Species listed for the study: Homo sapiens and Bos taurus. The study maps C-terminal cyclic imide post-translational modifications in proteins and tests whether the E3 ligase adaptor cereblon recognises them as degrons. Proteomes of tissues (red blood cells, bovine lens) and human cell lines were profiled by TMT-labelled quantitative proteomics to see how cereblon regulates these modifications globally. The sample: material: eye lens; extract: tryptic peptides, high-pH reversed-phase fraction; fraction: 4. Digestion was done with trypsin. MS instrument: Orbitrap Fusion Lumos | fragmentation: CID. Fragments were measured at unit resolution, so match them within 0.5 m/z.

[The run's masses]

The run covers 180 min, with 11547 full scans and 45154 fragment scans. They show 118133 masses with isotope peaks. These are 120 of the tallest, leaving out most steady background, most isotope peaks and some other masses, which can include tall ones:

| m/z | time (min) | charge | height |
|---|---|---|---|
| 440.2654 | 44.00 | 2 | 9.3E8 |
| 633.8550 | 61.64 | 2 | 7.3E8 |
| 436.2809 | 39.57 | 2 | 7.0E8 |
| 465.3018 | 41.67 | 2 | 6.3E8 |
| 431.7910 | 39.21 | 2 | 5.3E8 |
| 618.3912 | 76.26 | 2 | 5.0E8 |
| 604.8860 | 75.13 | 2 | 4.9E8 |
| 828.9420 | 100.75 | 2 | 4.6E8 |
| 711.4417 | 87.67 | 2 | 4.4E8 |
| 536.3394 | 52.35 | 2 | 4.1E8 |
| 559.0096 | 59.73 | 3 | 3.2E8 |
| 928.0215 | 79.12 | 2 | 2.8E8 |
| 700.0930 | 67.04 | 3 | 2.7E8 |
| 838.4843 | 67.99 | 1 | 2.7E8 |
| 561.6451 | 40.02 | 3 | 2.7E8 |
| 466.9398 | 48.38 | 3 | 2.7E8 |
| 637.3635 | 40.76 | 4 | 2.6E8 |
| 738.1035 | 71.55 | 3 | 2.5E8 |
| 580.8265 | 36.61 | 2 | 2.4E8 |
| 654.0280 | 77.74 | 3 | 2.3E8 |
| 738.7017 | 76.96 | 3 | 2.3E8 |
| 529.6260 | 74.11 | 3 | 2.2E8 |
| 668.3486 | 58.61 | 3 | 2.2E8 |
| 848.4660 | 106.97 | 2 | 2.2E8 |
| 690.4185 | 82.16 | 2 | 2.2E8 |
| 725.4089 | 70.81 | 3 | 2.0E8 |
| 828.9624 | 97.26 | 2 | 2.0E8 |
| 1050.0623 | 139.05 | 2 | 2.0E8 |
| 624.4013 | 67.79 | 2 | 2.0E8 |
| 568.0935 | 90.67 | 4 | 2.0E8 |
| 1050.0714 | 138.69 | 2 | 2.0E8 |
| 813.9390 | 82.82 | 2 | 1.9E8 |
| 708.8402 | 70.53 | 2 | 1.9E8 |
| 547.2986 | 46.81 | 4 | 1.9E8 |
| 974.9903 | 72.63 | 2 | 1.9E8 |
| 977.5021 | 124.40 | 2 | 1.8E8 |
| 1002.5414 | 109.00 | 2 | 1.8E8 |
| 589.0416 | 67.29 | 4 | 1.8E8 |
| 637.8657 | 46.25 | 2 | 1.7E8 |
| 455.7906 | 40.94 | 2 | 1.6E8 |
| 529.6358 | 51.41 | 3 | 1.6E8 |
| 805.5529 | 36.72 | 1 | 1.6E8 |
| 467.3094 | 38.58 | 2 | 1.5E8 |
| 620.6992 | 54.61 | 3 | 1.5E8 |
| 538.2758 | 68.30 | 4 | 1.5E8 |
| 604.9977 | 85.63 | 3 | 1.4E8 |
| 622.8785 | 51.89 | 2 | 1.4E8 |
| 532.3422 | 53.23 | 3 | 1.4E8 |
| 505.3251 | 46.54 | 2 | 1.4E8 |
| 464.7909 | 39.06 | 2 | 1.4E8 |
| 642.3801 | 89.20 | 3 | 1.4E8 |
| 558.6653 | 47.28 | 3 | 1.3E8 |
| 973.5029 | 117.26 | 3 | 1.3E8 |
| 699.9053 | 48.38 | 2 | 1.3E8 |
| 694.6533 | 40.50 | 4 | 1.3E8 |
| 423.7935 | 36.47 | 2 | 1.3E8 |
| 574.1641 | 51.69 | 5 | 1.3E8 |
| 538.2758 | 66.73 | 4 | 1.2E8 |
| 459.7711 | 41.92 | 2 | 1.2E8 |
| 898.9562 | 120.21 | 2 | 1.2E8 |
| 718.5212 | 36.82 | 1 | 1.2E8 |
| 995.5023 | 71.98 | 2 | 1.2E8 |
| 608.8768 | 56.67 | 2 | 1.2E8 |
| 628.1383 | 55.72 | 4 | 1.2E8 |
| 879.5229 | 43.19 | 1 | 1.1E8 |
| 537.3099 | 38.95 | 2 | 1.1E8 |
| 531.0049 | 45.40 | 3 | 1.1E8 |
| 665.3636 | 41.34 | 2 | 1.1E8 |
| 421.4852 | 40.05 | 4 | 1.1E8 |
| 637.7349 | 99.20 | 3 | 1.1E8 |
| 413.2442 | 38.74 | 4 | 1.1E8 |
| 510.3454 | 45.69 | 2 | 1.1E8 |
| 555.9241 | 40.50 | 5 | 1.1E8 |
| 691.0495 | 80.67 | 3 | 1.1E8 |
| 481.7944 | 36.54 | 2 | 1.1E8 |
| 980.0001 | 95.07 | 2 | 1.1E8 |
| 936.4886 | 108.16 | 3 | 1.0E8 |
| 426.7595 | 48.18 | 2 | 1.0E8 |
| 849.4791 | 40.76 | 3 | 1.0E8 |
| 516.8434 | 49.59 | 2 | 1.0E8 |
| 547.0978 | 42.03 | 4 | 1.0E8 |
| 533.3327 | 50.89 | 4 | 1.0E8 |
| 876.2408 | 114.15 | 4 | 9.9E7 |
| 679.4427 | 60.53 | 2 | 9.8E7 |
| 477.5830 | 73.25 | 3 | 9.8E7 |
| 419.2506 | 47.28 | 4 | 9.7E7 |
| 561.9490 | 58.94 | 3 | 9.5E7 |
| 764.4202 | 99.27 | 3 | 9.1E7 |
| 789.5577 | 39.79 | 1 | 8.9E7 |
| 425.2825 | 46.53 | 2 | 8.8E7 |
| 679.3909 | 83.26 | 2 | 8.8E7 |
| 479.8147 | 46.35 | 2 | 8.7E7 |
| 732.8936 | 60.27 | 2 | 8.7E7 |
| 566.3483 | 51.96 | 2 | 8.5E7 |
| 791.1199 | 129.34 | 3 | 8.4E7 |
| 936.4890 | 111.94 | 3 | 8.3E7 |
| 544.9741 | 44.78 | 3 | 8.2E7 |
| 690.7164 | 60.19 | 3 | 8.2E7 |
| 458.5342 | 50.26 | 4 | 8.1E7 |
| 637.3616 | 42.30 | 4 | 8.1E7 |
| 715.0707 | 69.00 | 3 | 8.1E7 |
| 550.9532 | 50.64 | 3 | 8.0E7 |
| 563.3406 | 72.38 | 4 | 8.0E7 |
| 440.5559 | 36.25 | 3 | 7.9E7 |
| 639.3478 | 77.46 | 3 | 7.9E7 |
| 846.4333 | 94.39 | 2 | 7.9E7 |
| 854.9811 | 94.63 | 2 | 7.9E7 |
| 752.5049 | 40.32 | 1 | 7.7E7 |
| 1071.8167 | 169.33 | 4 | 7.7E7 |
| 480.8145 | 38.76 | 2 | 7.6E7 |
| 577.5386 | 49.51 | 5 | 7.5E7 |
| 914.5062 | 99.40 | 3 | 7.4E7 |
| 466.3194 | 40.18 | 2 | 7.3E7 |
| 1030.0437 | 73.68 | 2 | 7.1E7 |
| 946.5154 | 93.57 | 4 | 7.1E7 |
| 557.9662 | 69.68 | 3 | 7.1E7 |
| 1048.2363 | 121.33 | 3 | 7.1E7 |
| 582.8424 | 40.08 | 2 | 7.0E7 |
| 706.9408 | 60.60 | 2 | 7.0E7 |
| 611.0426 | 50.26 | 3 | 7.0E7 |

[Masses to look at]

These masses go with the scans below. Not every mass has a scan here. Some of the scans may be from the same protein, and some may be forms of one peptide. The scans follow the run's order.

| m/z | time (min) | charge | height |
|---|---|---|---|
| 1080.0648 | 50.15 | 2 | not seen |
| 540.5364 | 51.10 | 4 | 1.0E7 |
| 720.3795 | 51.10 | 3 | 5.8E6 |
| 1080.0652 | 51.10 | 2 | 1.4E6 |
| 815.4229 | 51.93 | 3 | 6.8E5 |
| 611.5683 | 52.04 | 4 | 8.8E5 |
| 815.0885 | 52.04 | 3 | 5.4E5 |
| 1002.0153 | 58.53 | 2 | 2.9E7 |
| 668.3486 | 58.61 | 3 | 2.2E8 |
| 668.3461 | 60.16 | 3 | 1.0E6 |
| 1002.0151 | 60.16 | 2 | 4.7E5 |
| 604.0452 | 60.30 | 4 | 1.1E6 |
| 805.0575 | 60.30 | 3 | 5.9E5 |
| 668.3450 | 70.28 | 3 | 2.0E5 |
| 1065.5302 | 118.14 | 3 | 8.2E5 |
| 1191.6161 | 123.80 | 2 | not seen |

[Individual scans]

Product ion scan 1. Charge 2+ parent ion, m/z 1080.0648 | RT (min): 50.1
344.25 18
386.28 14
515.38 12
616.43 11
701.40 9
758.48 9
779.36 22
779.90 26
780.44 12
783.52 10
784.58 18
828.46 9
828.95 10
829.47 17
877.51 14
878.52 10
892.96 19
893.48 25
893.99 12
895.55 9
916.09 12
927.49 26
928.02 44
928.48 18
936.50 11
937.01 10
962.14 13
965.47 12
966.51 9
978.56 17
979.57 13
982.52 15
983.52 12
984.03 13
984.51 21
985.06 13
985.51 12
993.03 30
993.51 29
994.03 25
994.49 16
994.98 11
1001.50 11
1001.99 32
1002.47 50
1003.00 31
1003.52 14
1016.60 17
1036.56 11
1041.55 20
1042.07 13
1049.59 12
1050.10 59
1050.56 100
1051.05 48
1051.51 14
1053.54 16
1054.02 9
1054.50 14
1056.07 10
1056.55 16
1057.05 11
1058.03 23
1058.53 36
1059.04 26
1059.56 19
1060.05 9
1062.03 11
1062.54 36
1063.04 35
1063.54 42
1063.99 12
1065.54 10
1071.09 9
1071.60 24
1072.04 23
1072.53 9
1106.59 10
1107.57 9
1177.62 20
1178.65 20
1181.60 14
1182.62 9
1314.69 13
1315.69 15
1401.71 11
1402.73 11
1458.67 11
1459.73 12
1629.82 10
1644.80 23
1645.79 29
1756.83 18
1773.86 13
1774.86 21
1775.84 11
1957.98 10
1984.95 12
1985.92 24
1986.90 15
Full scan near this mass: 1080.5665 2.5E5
Assignment: (tmt)-REWGSHAQTFQVQSIR
Match confidence: 99%
From: Beta-crystallin A4 (CRYBA4, P11842)
What each peak is:
877.51  y7
978.56  y8
1106.59  y9
1177.62  y10
1314.69  y11
1401.71  y12
1458.67  y13
1644.80  y14
1773.86  y15
386.28  b1
515.38  b2
701.40  b3
758.48  b4
982.52  b6
1053.54  b7
1181.60  b8
1984.95  b15
828.46  b5-17
965.47  b6-17
1036.56  b7-17
1756.83  y15-17 or a13
1071.09  precursor-18^2+
878.52  y7 iso1
966.51  b6-17 iso1
979.57  y8 iso1
1182.62  b8 iso1
1402.73  y12 iso1
1459.73  y13 iso1
1645.79  y14 iso1

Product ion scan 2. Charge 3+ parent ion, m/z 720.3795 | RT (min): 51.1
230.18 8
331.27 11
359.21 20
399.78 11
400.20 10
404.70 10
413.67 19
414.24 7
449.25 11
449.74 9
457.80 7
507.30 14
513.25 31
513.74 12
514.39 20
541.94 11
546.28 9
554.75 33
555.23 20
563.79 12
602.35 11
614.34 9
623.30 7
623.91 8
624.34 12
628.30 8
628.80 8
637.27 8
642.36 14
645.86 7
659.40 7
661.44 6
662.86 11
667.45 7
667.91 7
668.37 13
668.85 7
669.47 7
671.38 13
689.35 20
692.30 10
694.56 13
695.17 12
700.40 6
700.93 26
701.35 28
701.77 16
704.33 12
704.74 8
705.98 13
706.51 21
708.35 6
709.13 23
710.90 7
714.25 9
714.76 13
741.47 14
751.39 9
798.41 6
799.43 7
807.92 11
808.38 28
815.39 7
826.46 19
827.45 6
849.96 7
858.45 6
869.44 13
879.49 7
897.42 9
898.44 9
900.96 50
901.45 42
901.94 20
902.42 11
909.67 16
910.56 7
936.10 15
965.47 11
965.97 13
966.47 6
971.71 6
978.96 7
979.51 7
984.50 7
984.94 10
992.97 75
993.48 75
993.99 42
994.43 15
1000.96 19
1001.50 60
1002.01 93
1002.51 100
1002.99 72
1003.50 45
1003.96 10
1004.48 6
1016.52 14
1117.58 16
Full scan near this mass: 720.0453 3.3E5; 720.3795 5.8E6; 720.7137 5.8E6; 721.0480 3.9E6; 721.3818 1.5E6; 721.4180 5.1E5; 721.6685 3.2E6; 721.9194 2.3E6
Assignment: (tmt)-EWGSHAQTFQVQSIRR
Match confidence: 99%
From: Beta-crystallin A4 (CRYBA4, P11842)
What each peak is:
331.27  y2
659.40  y5
667.45  y11^2+
807.92  y14^2+
900.96  y15^2+
359.21  b1
602.35  b3
689.35  b4
826.46  b5
413.67  b5^2+
897.42  b6
449.25  b6^2+
513.25  b7^2+
563.79  b8^2+
637.27  b9^2+
701.35  b10^2+
858.45  b13^2+
993.48  b15^2+
642.36  y5-17
741.47  y6-17
671.38  b4-18
879.49  b6-18
554.75  b8-18^2+
869.44  y7-17 or a6
827.45  b5 iso1

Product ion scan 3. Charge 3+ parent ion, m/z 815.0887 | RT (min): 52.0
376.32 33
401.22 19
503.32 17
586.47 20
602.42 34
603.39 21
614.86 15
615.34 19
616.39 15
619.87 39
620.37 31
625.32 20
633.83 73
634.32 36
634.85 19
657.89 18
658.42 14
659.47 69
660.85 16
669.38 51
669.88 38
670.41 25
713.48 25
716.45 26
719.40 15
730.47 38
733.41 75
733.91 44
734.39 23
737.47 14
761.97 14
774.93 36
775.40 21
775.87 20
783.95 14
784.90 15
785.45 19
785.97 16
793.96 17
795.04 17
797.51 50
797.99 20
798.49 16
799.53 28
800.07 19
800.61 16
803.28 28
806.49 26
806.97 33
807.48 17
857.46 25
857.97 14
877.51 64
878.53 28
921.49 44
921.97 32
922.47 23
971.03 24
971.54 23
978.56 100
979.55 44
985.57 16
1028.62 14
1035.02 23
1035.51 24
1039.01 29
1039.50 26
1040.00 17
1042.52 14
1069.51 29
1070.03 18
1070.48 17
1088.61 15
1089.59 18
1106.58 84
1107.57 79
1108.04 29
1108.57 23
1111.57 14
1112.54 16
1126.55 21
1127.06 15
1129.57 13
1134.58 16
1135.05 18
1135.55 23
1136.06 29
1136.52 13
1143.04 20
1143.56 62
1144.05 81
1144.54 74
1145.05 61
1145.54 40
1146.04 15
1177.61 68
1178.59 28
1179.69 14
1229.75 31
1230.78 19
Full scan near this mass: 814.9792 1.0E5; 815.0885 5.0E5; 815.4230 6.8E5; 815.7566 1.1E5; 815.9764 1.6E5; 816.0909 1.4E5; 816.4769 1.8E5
Against scan 1, this peptide measures about 284.13 Da heavier. The peaks in common include scan 1's y7, y8, y9 and y10. Shifted by that mass: scan 1's b2 to 799.53 (b4 here), b3 to 985.57 (b5 here), b4 to 1042.52 (b6 here).
Assignment: (tmt)-HFREWGSHAQTFQVQSIR
Match confidence: 99%
From: Beta-crystallin A4 (CRYBA4, P11842)
What each peak is:
503.32  y4
602.42  y5
730.47  y6
877.51  y7
978.56  y8
1106.58  y9
1177.61  y10
657.89  y11^2+
1039.01  y17^2+
799.53  b4
985.57  b5
1042.52  b6
1129.57  b7
633.83  b8^2+
669.38  b9^2+
733.41  b10^2+
783.95  b11^2+
857.46  b12^2+
921.49  b13^2+
971.03  b14^2+
1035.02  b15^2+
1135.05  b17^2+
1111.57  b7-18
1112.54  b7-17
878.53  y7 iso1
979.55  y8 iso1
1178.59  y10 iso1

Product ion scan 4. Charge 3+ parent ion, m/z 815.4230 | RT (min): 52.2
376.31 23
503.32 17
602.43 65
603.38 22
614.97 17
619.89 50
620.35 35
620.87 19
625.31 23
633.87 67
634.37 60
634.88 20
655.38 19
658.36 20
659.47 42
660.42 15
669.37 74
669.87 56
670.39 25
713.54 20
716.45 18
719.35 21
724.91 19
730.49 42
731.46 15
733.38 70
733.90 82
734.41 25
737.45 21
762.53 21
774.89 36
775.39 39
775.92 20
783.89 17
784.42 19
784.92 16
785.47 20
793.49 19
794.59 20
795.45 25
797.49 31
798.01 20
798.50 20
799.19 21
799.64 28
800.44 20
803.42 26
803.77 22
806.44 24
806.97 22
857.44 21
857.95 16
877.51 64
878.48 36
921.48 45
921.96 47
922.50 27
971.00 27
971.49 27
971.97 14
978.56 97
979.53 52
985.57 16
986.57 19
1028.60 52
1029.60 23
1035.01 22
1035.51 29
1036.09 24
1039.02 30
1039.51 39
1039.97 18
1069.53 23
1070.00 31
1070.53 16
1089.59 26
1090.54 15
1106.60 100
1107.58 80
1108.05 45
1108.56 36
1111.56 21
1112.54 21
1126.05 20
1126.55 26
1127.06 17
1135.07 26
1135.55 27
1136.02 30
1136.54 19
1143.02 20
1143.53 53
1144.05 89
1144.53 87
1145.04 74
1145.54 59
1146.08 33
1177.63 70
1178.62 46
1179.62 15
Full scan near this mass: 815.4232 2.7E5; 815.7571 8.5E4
Assignment: (tmt)-HFREWGSHAQTFQVQSIR picked at isotope +1
Match confidence: 80%
Other possibilities: (tmt)-HFREWGSHAQTFQ(deam)VQSIR, 10%
The extra dalton could be deamidation or an isotope peak.
From: Beta-crystallin A4 (CRYBA4, P11842)
What each peak is (first sequence):
503.32  y4
602.43  y5
730.49  y6
877.51  y7
978.56  y8
1106.60  y9
1177.63  y10
1039.51  y17^2+
985.57  b5
633.87  b8^2+
669.37  b9^2+
733.38  b10^2+
783.89  b11^2+
857.44  b12^2+
921.48  b13^2+
971.00  b14^2+
1035.01  b15^2+
1135.07  b17^2+
1111.56  b7-18
1112.54  b7-17
603.38  y5 iso1
731.46  y6 iso1
878.48  y7 iso1
979.53  y8 iso1
1107.58  y9 iso1
1178.62  y10 iso1

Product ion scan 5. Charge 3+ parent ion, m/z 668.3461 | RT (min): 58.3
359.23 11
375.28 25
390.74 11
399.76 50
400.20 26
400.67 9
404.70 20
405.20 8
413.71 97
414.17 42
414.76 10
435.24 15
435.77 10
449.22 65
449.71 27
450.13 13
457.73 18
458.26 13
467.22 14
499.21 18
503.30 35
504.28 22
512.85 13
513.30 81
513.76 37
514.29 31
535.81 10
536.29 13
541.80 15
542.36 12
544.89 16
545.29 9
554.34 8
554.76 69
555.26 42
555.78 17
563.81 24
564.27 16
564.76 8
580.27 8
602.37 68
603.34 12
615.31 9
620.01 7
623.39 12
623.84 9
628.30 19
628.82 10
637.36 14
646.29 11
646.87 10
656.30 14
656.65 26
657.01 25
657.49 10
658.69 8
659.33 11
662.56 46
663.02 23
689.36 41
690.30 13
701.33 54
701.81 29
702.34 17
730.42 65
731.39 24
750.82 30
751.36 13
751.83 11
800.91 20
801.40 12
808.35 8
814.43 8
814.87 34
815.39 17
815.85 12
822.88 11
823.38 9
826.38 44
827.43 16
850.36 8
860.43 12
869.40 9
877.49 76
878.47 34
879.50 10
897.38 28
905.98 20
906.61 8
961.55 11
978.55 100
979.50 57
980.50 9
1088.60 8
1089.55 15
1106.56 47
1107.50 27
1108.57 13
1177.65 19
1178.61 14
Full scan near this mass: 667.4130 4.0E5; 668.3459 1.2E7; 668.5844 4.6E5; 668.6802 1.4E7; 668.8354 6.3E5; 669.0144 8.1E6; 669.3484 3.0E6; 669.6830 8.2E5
Compared with scan 1, this peptide measures about 156.10 Da lighter. Recurring here: scan 1's y7, y8, y9 and y10. Shifted by that mass: that scan's b2 to 359.23 (b1 here), b3 to 545.29 (b2 here), b6 to 826.38 (b5 here), b7 to 897.38 (b6 here).
Assignment: (tmt)-EWGSHAQTFQVQSIR
Match confidence: 99%
From: Beta-crystallin A4 (CRYBA4, P11842)
What each peak is:
375.28  y3
503.30  y4
602.37  y5
730.42  y6
877.49  y7
978.55  y8
1106.56  y9
1177.65  y10
822.88  y14^2+
359.23  b1
545.29  b2
689.36  b4
826.38  b5
413.71  b5^2+
897.38  b6
449.22  b6^2+
513.30  b7^2+
563.81  b8^2+
637.36  b9^2+
750.82  b11^2+
814.87  b12^2+
1088.60  y9-18
580.27  y10-18^2+
701.33  y12^2+ or b10^2+
662.56  precursor-18^3+
603.34  y5 iso1
690.30  b4 iso1
731.39  y6 iso1
827.43  b5 iso1
878.47  y7 iso1
979.50  y8 iso1
1107.50  y9 iso1
1178.61  y10 iso1

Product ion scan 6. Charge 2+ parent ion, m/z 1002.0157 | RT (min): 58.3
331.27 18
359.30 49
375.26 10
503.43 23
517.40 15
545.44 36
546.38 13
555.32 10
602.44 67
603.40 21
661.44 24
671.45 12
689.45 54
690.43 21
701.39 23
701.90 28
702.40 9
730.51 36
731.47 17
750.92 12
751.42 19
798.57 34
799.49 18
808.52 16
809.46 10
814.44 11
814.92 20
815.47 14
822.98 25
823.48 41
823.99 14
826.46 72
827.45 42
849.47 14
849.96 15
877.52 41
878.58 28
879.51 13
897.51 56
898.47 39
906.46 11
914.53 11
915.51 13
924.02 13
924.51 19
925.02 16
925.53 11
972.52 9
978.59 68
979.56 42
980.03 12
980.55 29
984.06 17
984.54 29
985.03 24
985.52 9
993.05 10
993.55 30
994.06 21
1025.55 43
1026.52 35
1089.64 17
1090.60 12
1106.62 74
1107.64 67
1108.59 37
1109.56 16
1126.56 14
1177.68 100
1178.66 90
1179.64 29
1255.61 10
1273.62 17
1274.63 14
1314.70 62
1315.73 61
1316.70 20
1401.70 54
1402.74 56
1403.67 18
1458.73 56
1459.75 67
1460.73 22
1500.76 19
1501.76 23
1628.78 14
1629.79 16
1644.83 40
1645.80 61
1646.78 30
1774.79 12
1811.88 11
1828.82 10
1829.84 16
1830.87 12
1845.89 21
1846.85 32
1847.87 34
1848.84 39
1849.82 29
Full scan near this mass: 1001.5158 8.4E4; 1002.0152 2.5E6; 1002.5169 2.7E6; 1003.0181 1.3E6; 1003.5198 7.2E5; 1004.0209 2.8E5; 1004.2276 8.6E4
The same neutral mass as scan 5, in a different charge state and at about the same time. Shared peaks include that scan's y4, y5, y6, y7, y8, y9, y10 and y14^2+.
Assignment: (tmt)-EWGSHAQTFQVQSIR
Match confidence: 99%
From: Beta-crystallin A4 (CRYBA4, P11842)
What each peak is:
375.26  y3
503.43  y4
602.44  y5
730.51  y6
877.52  y7
978.59  y8
1106.62  y9
1177.68  y10
1314.70  y11
1458.73  y13
1644.83  y14
822.98  y14^2+
359.30  b1
545.44  b2
689.45  b4
826.46  b5
897.51  b6
1025.55  b7
1126.56  b8
1273.62  b9
1500.76  b11
750.92  b11^2+
1628.78  b12
1828.82  b14
1089.64  y9-17
671.45  b4-18
808.52  b5-18
1255.61  b9-18
1811.88  b14-17
331.27  a1
517.40  a2
661.44  a4
701.39  y12^2+ or b10^2+
1401.70  y12 or b10
993.05  precursor-18^2+
546.38  b2 iso1
603.40  y5 iso1
690.43  b4 iso1
731.47  y6 iso1
809.46  b5-18 iso1
827.45  b5 iso1
878.58  y7 iso1
898.47  b6 iso1
979.56  y8 iso1
1026.52  b7 iso1
1090.60  y9-17 iso1
1178.66  y10 iso1
1274.63  b9 iso1
1315.73  y11 iso1
1501.76  b11 iso1
1629.79  b12 iso1

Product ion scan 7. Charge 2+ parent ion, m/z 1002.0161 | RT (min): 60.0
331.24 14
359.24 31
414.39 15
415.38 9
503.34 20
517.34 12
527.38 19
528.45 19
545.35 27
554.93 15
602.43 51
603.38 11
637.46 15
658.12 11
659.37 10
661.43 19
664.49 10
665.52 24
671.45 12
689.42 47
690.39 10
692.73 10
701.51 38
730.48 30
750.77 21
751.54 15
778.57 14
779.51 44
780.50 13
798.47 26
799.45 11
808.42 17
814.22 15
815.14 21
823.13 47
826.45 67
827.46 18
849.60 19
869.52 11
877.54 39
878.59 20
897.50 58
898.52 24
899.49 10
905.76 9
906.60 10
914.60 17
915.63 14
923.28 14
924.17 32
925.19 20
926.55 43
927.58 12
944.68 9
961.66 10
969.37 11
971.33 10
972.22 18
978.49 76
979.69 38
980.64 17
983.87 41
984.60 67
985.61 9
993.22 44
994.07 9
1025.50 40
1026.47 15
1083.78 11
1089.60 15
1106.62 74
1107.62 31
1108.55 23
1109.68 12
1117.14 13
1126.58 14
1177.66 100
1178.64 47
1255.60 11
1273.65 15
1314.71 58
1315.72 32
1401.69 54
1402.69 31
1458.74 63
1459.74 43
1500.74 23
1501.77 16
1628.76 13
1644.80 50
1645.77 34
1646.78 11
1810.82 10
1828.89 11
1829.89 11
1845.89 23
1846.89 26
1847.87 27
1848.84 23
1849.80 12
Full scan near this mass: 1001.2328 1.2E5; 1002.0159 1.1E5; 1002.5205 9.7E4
The same precursor as scan 6, but 2 min later. Recurring here: scan 6's y7, y8, y9, y10, y11, y13, y14 and y14^2+.
Assignment: (tmt)-EWGSHAQTFQVQSIR
Match confidence: 99%
From: Beta-crystallin A4 (CRYBA4, P11842)
What each peak is:
503.34  y4
602.43  y5
730.48  y6
877.54  y7
978.49  y8
1106.62  y9
1177.66  y10
1314.71  y11
658.12  y11^2+
1401.69  y12
1458.74  y13
1644.80  y14
823.13  y14^2+
359.24  b1
545.35  b2
689.42  b4
826.45  b5
897.50  b6
1025.50  b7
1126.58  b8
1273.65  b9
637.46  b9^2+
1500.74  b11
1628.76  b12
1828.89  b14
1089.60  y9-17
527.38  b2-18
671.45  b4-18
808.42  b5-18
1255.60  b9-18
331.24  a1
517.34  a2
661.43  a4
798.47  a5
869.52  a6
701.51  y12^2+ or b10^2+
993.22  precursor-18^2+
603.38  y5 iso1
690.39  b4 iso1
827.46  b5 iso1
878.59  y7 iso1
898.52  b6 iso1
1026.47  b7 iso1
1107.62  y9 iso1
1178.64  y10 iso1
1315.72  y11 iso1
1402.69  y12 iso1
1459.74  y13 iso1
1501.77  b11 iso1
1645.77  y14 iso1
1829.89  b14 iso1

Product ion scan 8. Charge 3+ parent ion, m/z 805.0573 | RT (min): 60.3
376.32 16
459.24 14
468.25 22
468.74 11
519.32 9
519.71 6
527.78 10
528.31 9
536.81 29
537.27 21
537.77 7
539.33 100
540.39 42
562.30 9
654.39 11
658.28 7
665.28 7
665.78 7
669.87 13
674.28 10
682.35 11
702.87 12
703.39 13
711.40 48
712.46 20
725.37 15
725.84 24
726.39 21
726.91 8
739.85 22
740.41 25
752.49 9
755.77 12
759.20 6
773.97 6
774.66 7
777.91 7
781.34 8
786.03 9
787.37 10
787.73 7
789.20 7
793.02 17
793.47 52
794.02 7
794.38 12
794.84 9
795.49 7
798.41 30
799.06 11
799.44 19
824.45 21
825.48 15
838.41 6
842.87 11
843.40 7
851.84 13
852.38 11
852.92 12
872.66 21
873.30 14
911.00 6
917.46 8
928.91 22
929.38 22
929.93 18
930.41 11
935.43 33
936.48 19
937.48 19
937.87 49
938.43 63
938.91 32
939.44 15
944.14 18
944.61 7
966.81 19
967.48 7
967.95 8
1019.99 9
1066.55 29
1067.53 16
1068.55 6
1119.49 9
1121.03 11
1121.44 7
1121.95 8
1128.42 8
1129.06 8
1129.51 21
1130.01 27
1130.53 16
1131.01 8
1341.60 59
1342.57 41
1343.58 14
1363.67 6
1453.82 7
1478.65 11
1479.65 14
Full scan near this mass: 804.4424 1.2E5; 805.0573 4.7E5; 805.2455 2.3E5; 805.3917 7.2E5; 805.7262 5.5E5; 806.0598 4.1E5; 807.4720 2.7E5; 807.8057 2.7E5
Assignment: (tmt)-GFQYVLEC(cam)DHHSGDYK(tmt)
Match confidence: 99%
From: Beta-crystallin A4 (CRYBA4, P11842)
What each peak is:
376.32  y1
539.33  y2
654.39  y3
711.40  y4
798.41  y5
935.43  y6
468.25  y6^2+
536.81  y7^2+
674.28  y9^2+
562.30  b3
725.37  b4
824.45  b5
937.48  b6
1066.55  b7
1341.60  b9
1478.65  b10
739.85  b10^2+
851.84  b12^2+
937.87  b14^2+
781.34  y5-17
665.28  y9-18^2+
842.87  b12-18^2+
928.91  b14-18^2+
799.06  precursor-18^3+
540.39  y2 iso1
712.46  y4 iso1
936.48  y6 iso1
1067.53  b7 iso1
1342.57  b9 iso1

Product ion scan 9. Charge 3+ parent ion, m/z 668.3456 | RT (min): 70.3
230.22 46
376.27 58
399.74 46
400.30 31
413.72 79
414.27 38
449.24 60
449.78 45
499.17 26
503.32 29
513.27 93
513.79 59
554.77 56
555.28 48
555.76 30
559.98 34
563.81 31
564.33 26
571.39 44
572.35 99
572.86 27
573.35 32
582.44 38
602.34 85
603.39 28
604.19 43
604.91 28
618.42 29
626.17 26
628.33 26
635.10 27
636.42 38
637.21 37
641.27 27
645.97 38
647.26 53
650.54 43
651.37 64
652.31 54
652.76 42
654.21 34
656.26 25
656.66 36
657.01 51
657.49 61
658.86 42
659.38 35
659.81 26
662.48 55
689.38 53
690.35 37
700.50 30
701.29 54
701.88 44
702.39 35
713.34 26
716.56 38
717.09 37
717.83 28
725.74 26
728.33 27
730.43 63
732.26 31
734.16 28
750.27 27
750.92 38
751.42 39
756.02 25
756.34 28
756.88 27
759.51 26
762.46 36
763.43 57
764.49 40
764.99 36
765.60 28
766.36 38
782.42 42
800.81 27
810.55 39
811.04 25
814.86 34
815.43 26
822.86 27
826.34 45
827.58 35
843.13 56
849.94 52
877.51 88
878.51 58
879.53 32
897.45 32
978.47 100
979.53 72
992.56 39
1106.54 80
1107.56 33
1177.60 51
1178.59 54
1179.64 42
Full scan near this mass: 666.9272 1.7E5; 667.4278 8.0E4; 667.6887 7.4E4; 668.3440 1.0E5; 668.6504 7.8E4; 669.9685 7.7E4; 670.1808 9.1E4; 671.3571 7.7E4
The same precursor as scan 5, but 12 min later. Recurring here: scan 5's b12^2+, y4, y6, y7, y8, y9, y10 and y14^2+.
Assignment: (tmt)-EWGSHAQTFQVQSIR
Match confidence: 99%
From: Beta-crystallin A4 (CRYBA4, P11842)
What each peak is:
503.32  y4
730.43  y6
877.51  y7
978.47  y8
1106.54  y9
1177.60  y10
822.86  y14^2+
689.38  b4
826.34  b5
413.72  b5^2+
897.45  b6
449.24  b6^2+
513.27  b7^2+
563.81  b8^2+
750.92  b11^2+
814.86  b12^2+
713.34  y6-17
628.33  b9-18^2+
602.34  y5 or b3
701.29  y12^2+ or b10^2+
662.48  precursor-18^3+
878.51  y7 iso1
979.53  y8 iso1
1107.56  y9 iso1

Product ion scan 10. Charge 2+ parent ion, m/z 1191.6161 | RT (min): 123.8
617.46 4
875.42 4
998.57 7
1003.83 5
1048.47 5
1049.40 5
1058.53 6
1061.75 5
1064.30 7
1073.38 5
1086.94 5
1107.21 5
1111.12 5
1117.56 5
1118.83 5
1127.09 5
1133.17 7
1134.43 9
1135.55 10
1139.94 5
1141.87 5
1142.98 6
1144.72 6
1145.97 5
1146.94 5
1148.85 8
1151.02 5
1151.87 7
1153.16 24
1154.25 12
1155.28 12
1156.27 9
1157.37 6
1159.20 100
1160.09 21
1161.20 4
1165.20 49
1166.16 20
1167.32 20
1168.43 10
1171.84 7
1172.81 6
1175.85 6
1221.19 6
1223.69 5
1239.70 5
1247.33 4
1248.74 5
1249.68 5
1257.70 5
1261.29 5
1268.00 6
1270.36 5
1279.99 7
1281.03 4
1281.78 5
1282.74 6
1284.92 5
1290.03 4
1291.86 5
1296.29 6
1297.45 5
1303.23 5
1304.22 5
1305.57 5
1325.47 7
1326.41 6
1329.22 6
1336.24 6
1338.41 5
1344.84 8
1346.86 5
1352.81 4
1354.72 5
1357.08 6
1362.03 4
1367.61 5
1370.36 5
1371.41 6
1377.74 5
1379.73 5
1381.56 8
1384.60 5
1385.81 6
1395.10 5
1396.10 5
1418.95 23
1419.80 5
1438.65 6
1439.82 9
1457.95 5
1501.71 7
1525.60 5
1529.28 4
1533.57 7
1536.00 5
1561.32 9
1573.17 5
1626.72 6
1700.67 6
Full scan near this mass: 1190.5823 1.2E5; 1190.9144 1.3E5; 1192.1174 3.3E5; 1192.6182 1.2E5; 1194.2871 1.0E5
Assignment: no reliable match

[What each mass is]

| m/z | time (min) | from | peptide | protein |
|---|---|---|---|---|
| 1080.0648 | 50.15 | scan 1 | (tmt)-REWGSHAQTFQVQSIR | CRYBA4 |
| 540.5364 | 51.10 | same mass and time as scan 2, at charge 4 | (tmt)-EWGSHAQTFQVQSIRR | CRYBA4 |
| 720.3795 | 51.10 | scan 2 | (tmt)-EWGSHAQTFQVQSIRR | CRYBA4 |
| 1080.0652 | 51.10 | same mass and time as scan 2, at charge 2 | (tmt)-EWGSHAQTFQVQSIRR | CRYBA4 |
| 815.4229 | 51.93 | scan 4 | (tmt)-HFREWGSHAQTFQVQSIR picked at isotope +1 (uncertain) | CRYBA4 |
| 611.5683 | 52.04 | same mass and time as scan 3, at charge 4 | (tmt)-HFREWGSHAQTFQVQSIR | CRYBA4 |
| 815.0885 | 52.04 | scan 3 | (tmt)-HFREWGSHAQTFQVQSIR | CRYBA4 |
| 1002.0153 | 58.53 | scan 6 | (tmt)-EWGSHAQTFQVQSIR | CRYBA4 |
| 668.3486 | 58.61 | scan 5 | (tmt)-EWGSHAQTFQVQSIR | CRYBA4 |
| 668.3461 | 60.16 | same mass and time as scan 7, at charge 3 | (tmt)-EWGSHAQTFQVQSIR | CRYBA4 |
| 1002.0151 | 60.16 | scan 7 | (tmt)-EWGSHAQTFQVQSIR | CRYBA4 |
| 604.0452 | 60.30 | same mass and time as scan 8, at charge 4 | (tmt)-GFQYVLEC(cam)DHHSGDYK(tmt) | CRYBA4 |
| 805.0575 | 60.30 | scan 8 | (tmt)-GFQYVLEC(cam)DHHSGDYK(tmt) | CRYBA4 |
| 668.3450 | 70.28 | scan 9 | (tmt)-EWGSHAQTFQVQSIR | CRYBA4 |
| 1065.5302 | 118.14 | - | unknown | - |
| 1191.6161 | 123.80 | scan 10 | unknown | - |

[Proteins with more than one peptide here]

- Scans 1, 2, 3, 4, 5, 6, 7, 8 and 9: 5 peptides of Beta-crystallin A4 (CRYBA4, P11842). These scans cover residues 173-207 of its 210 residues.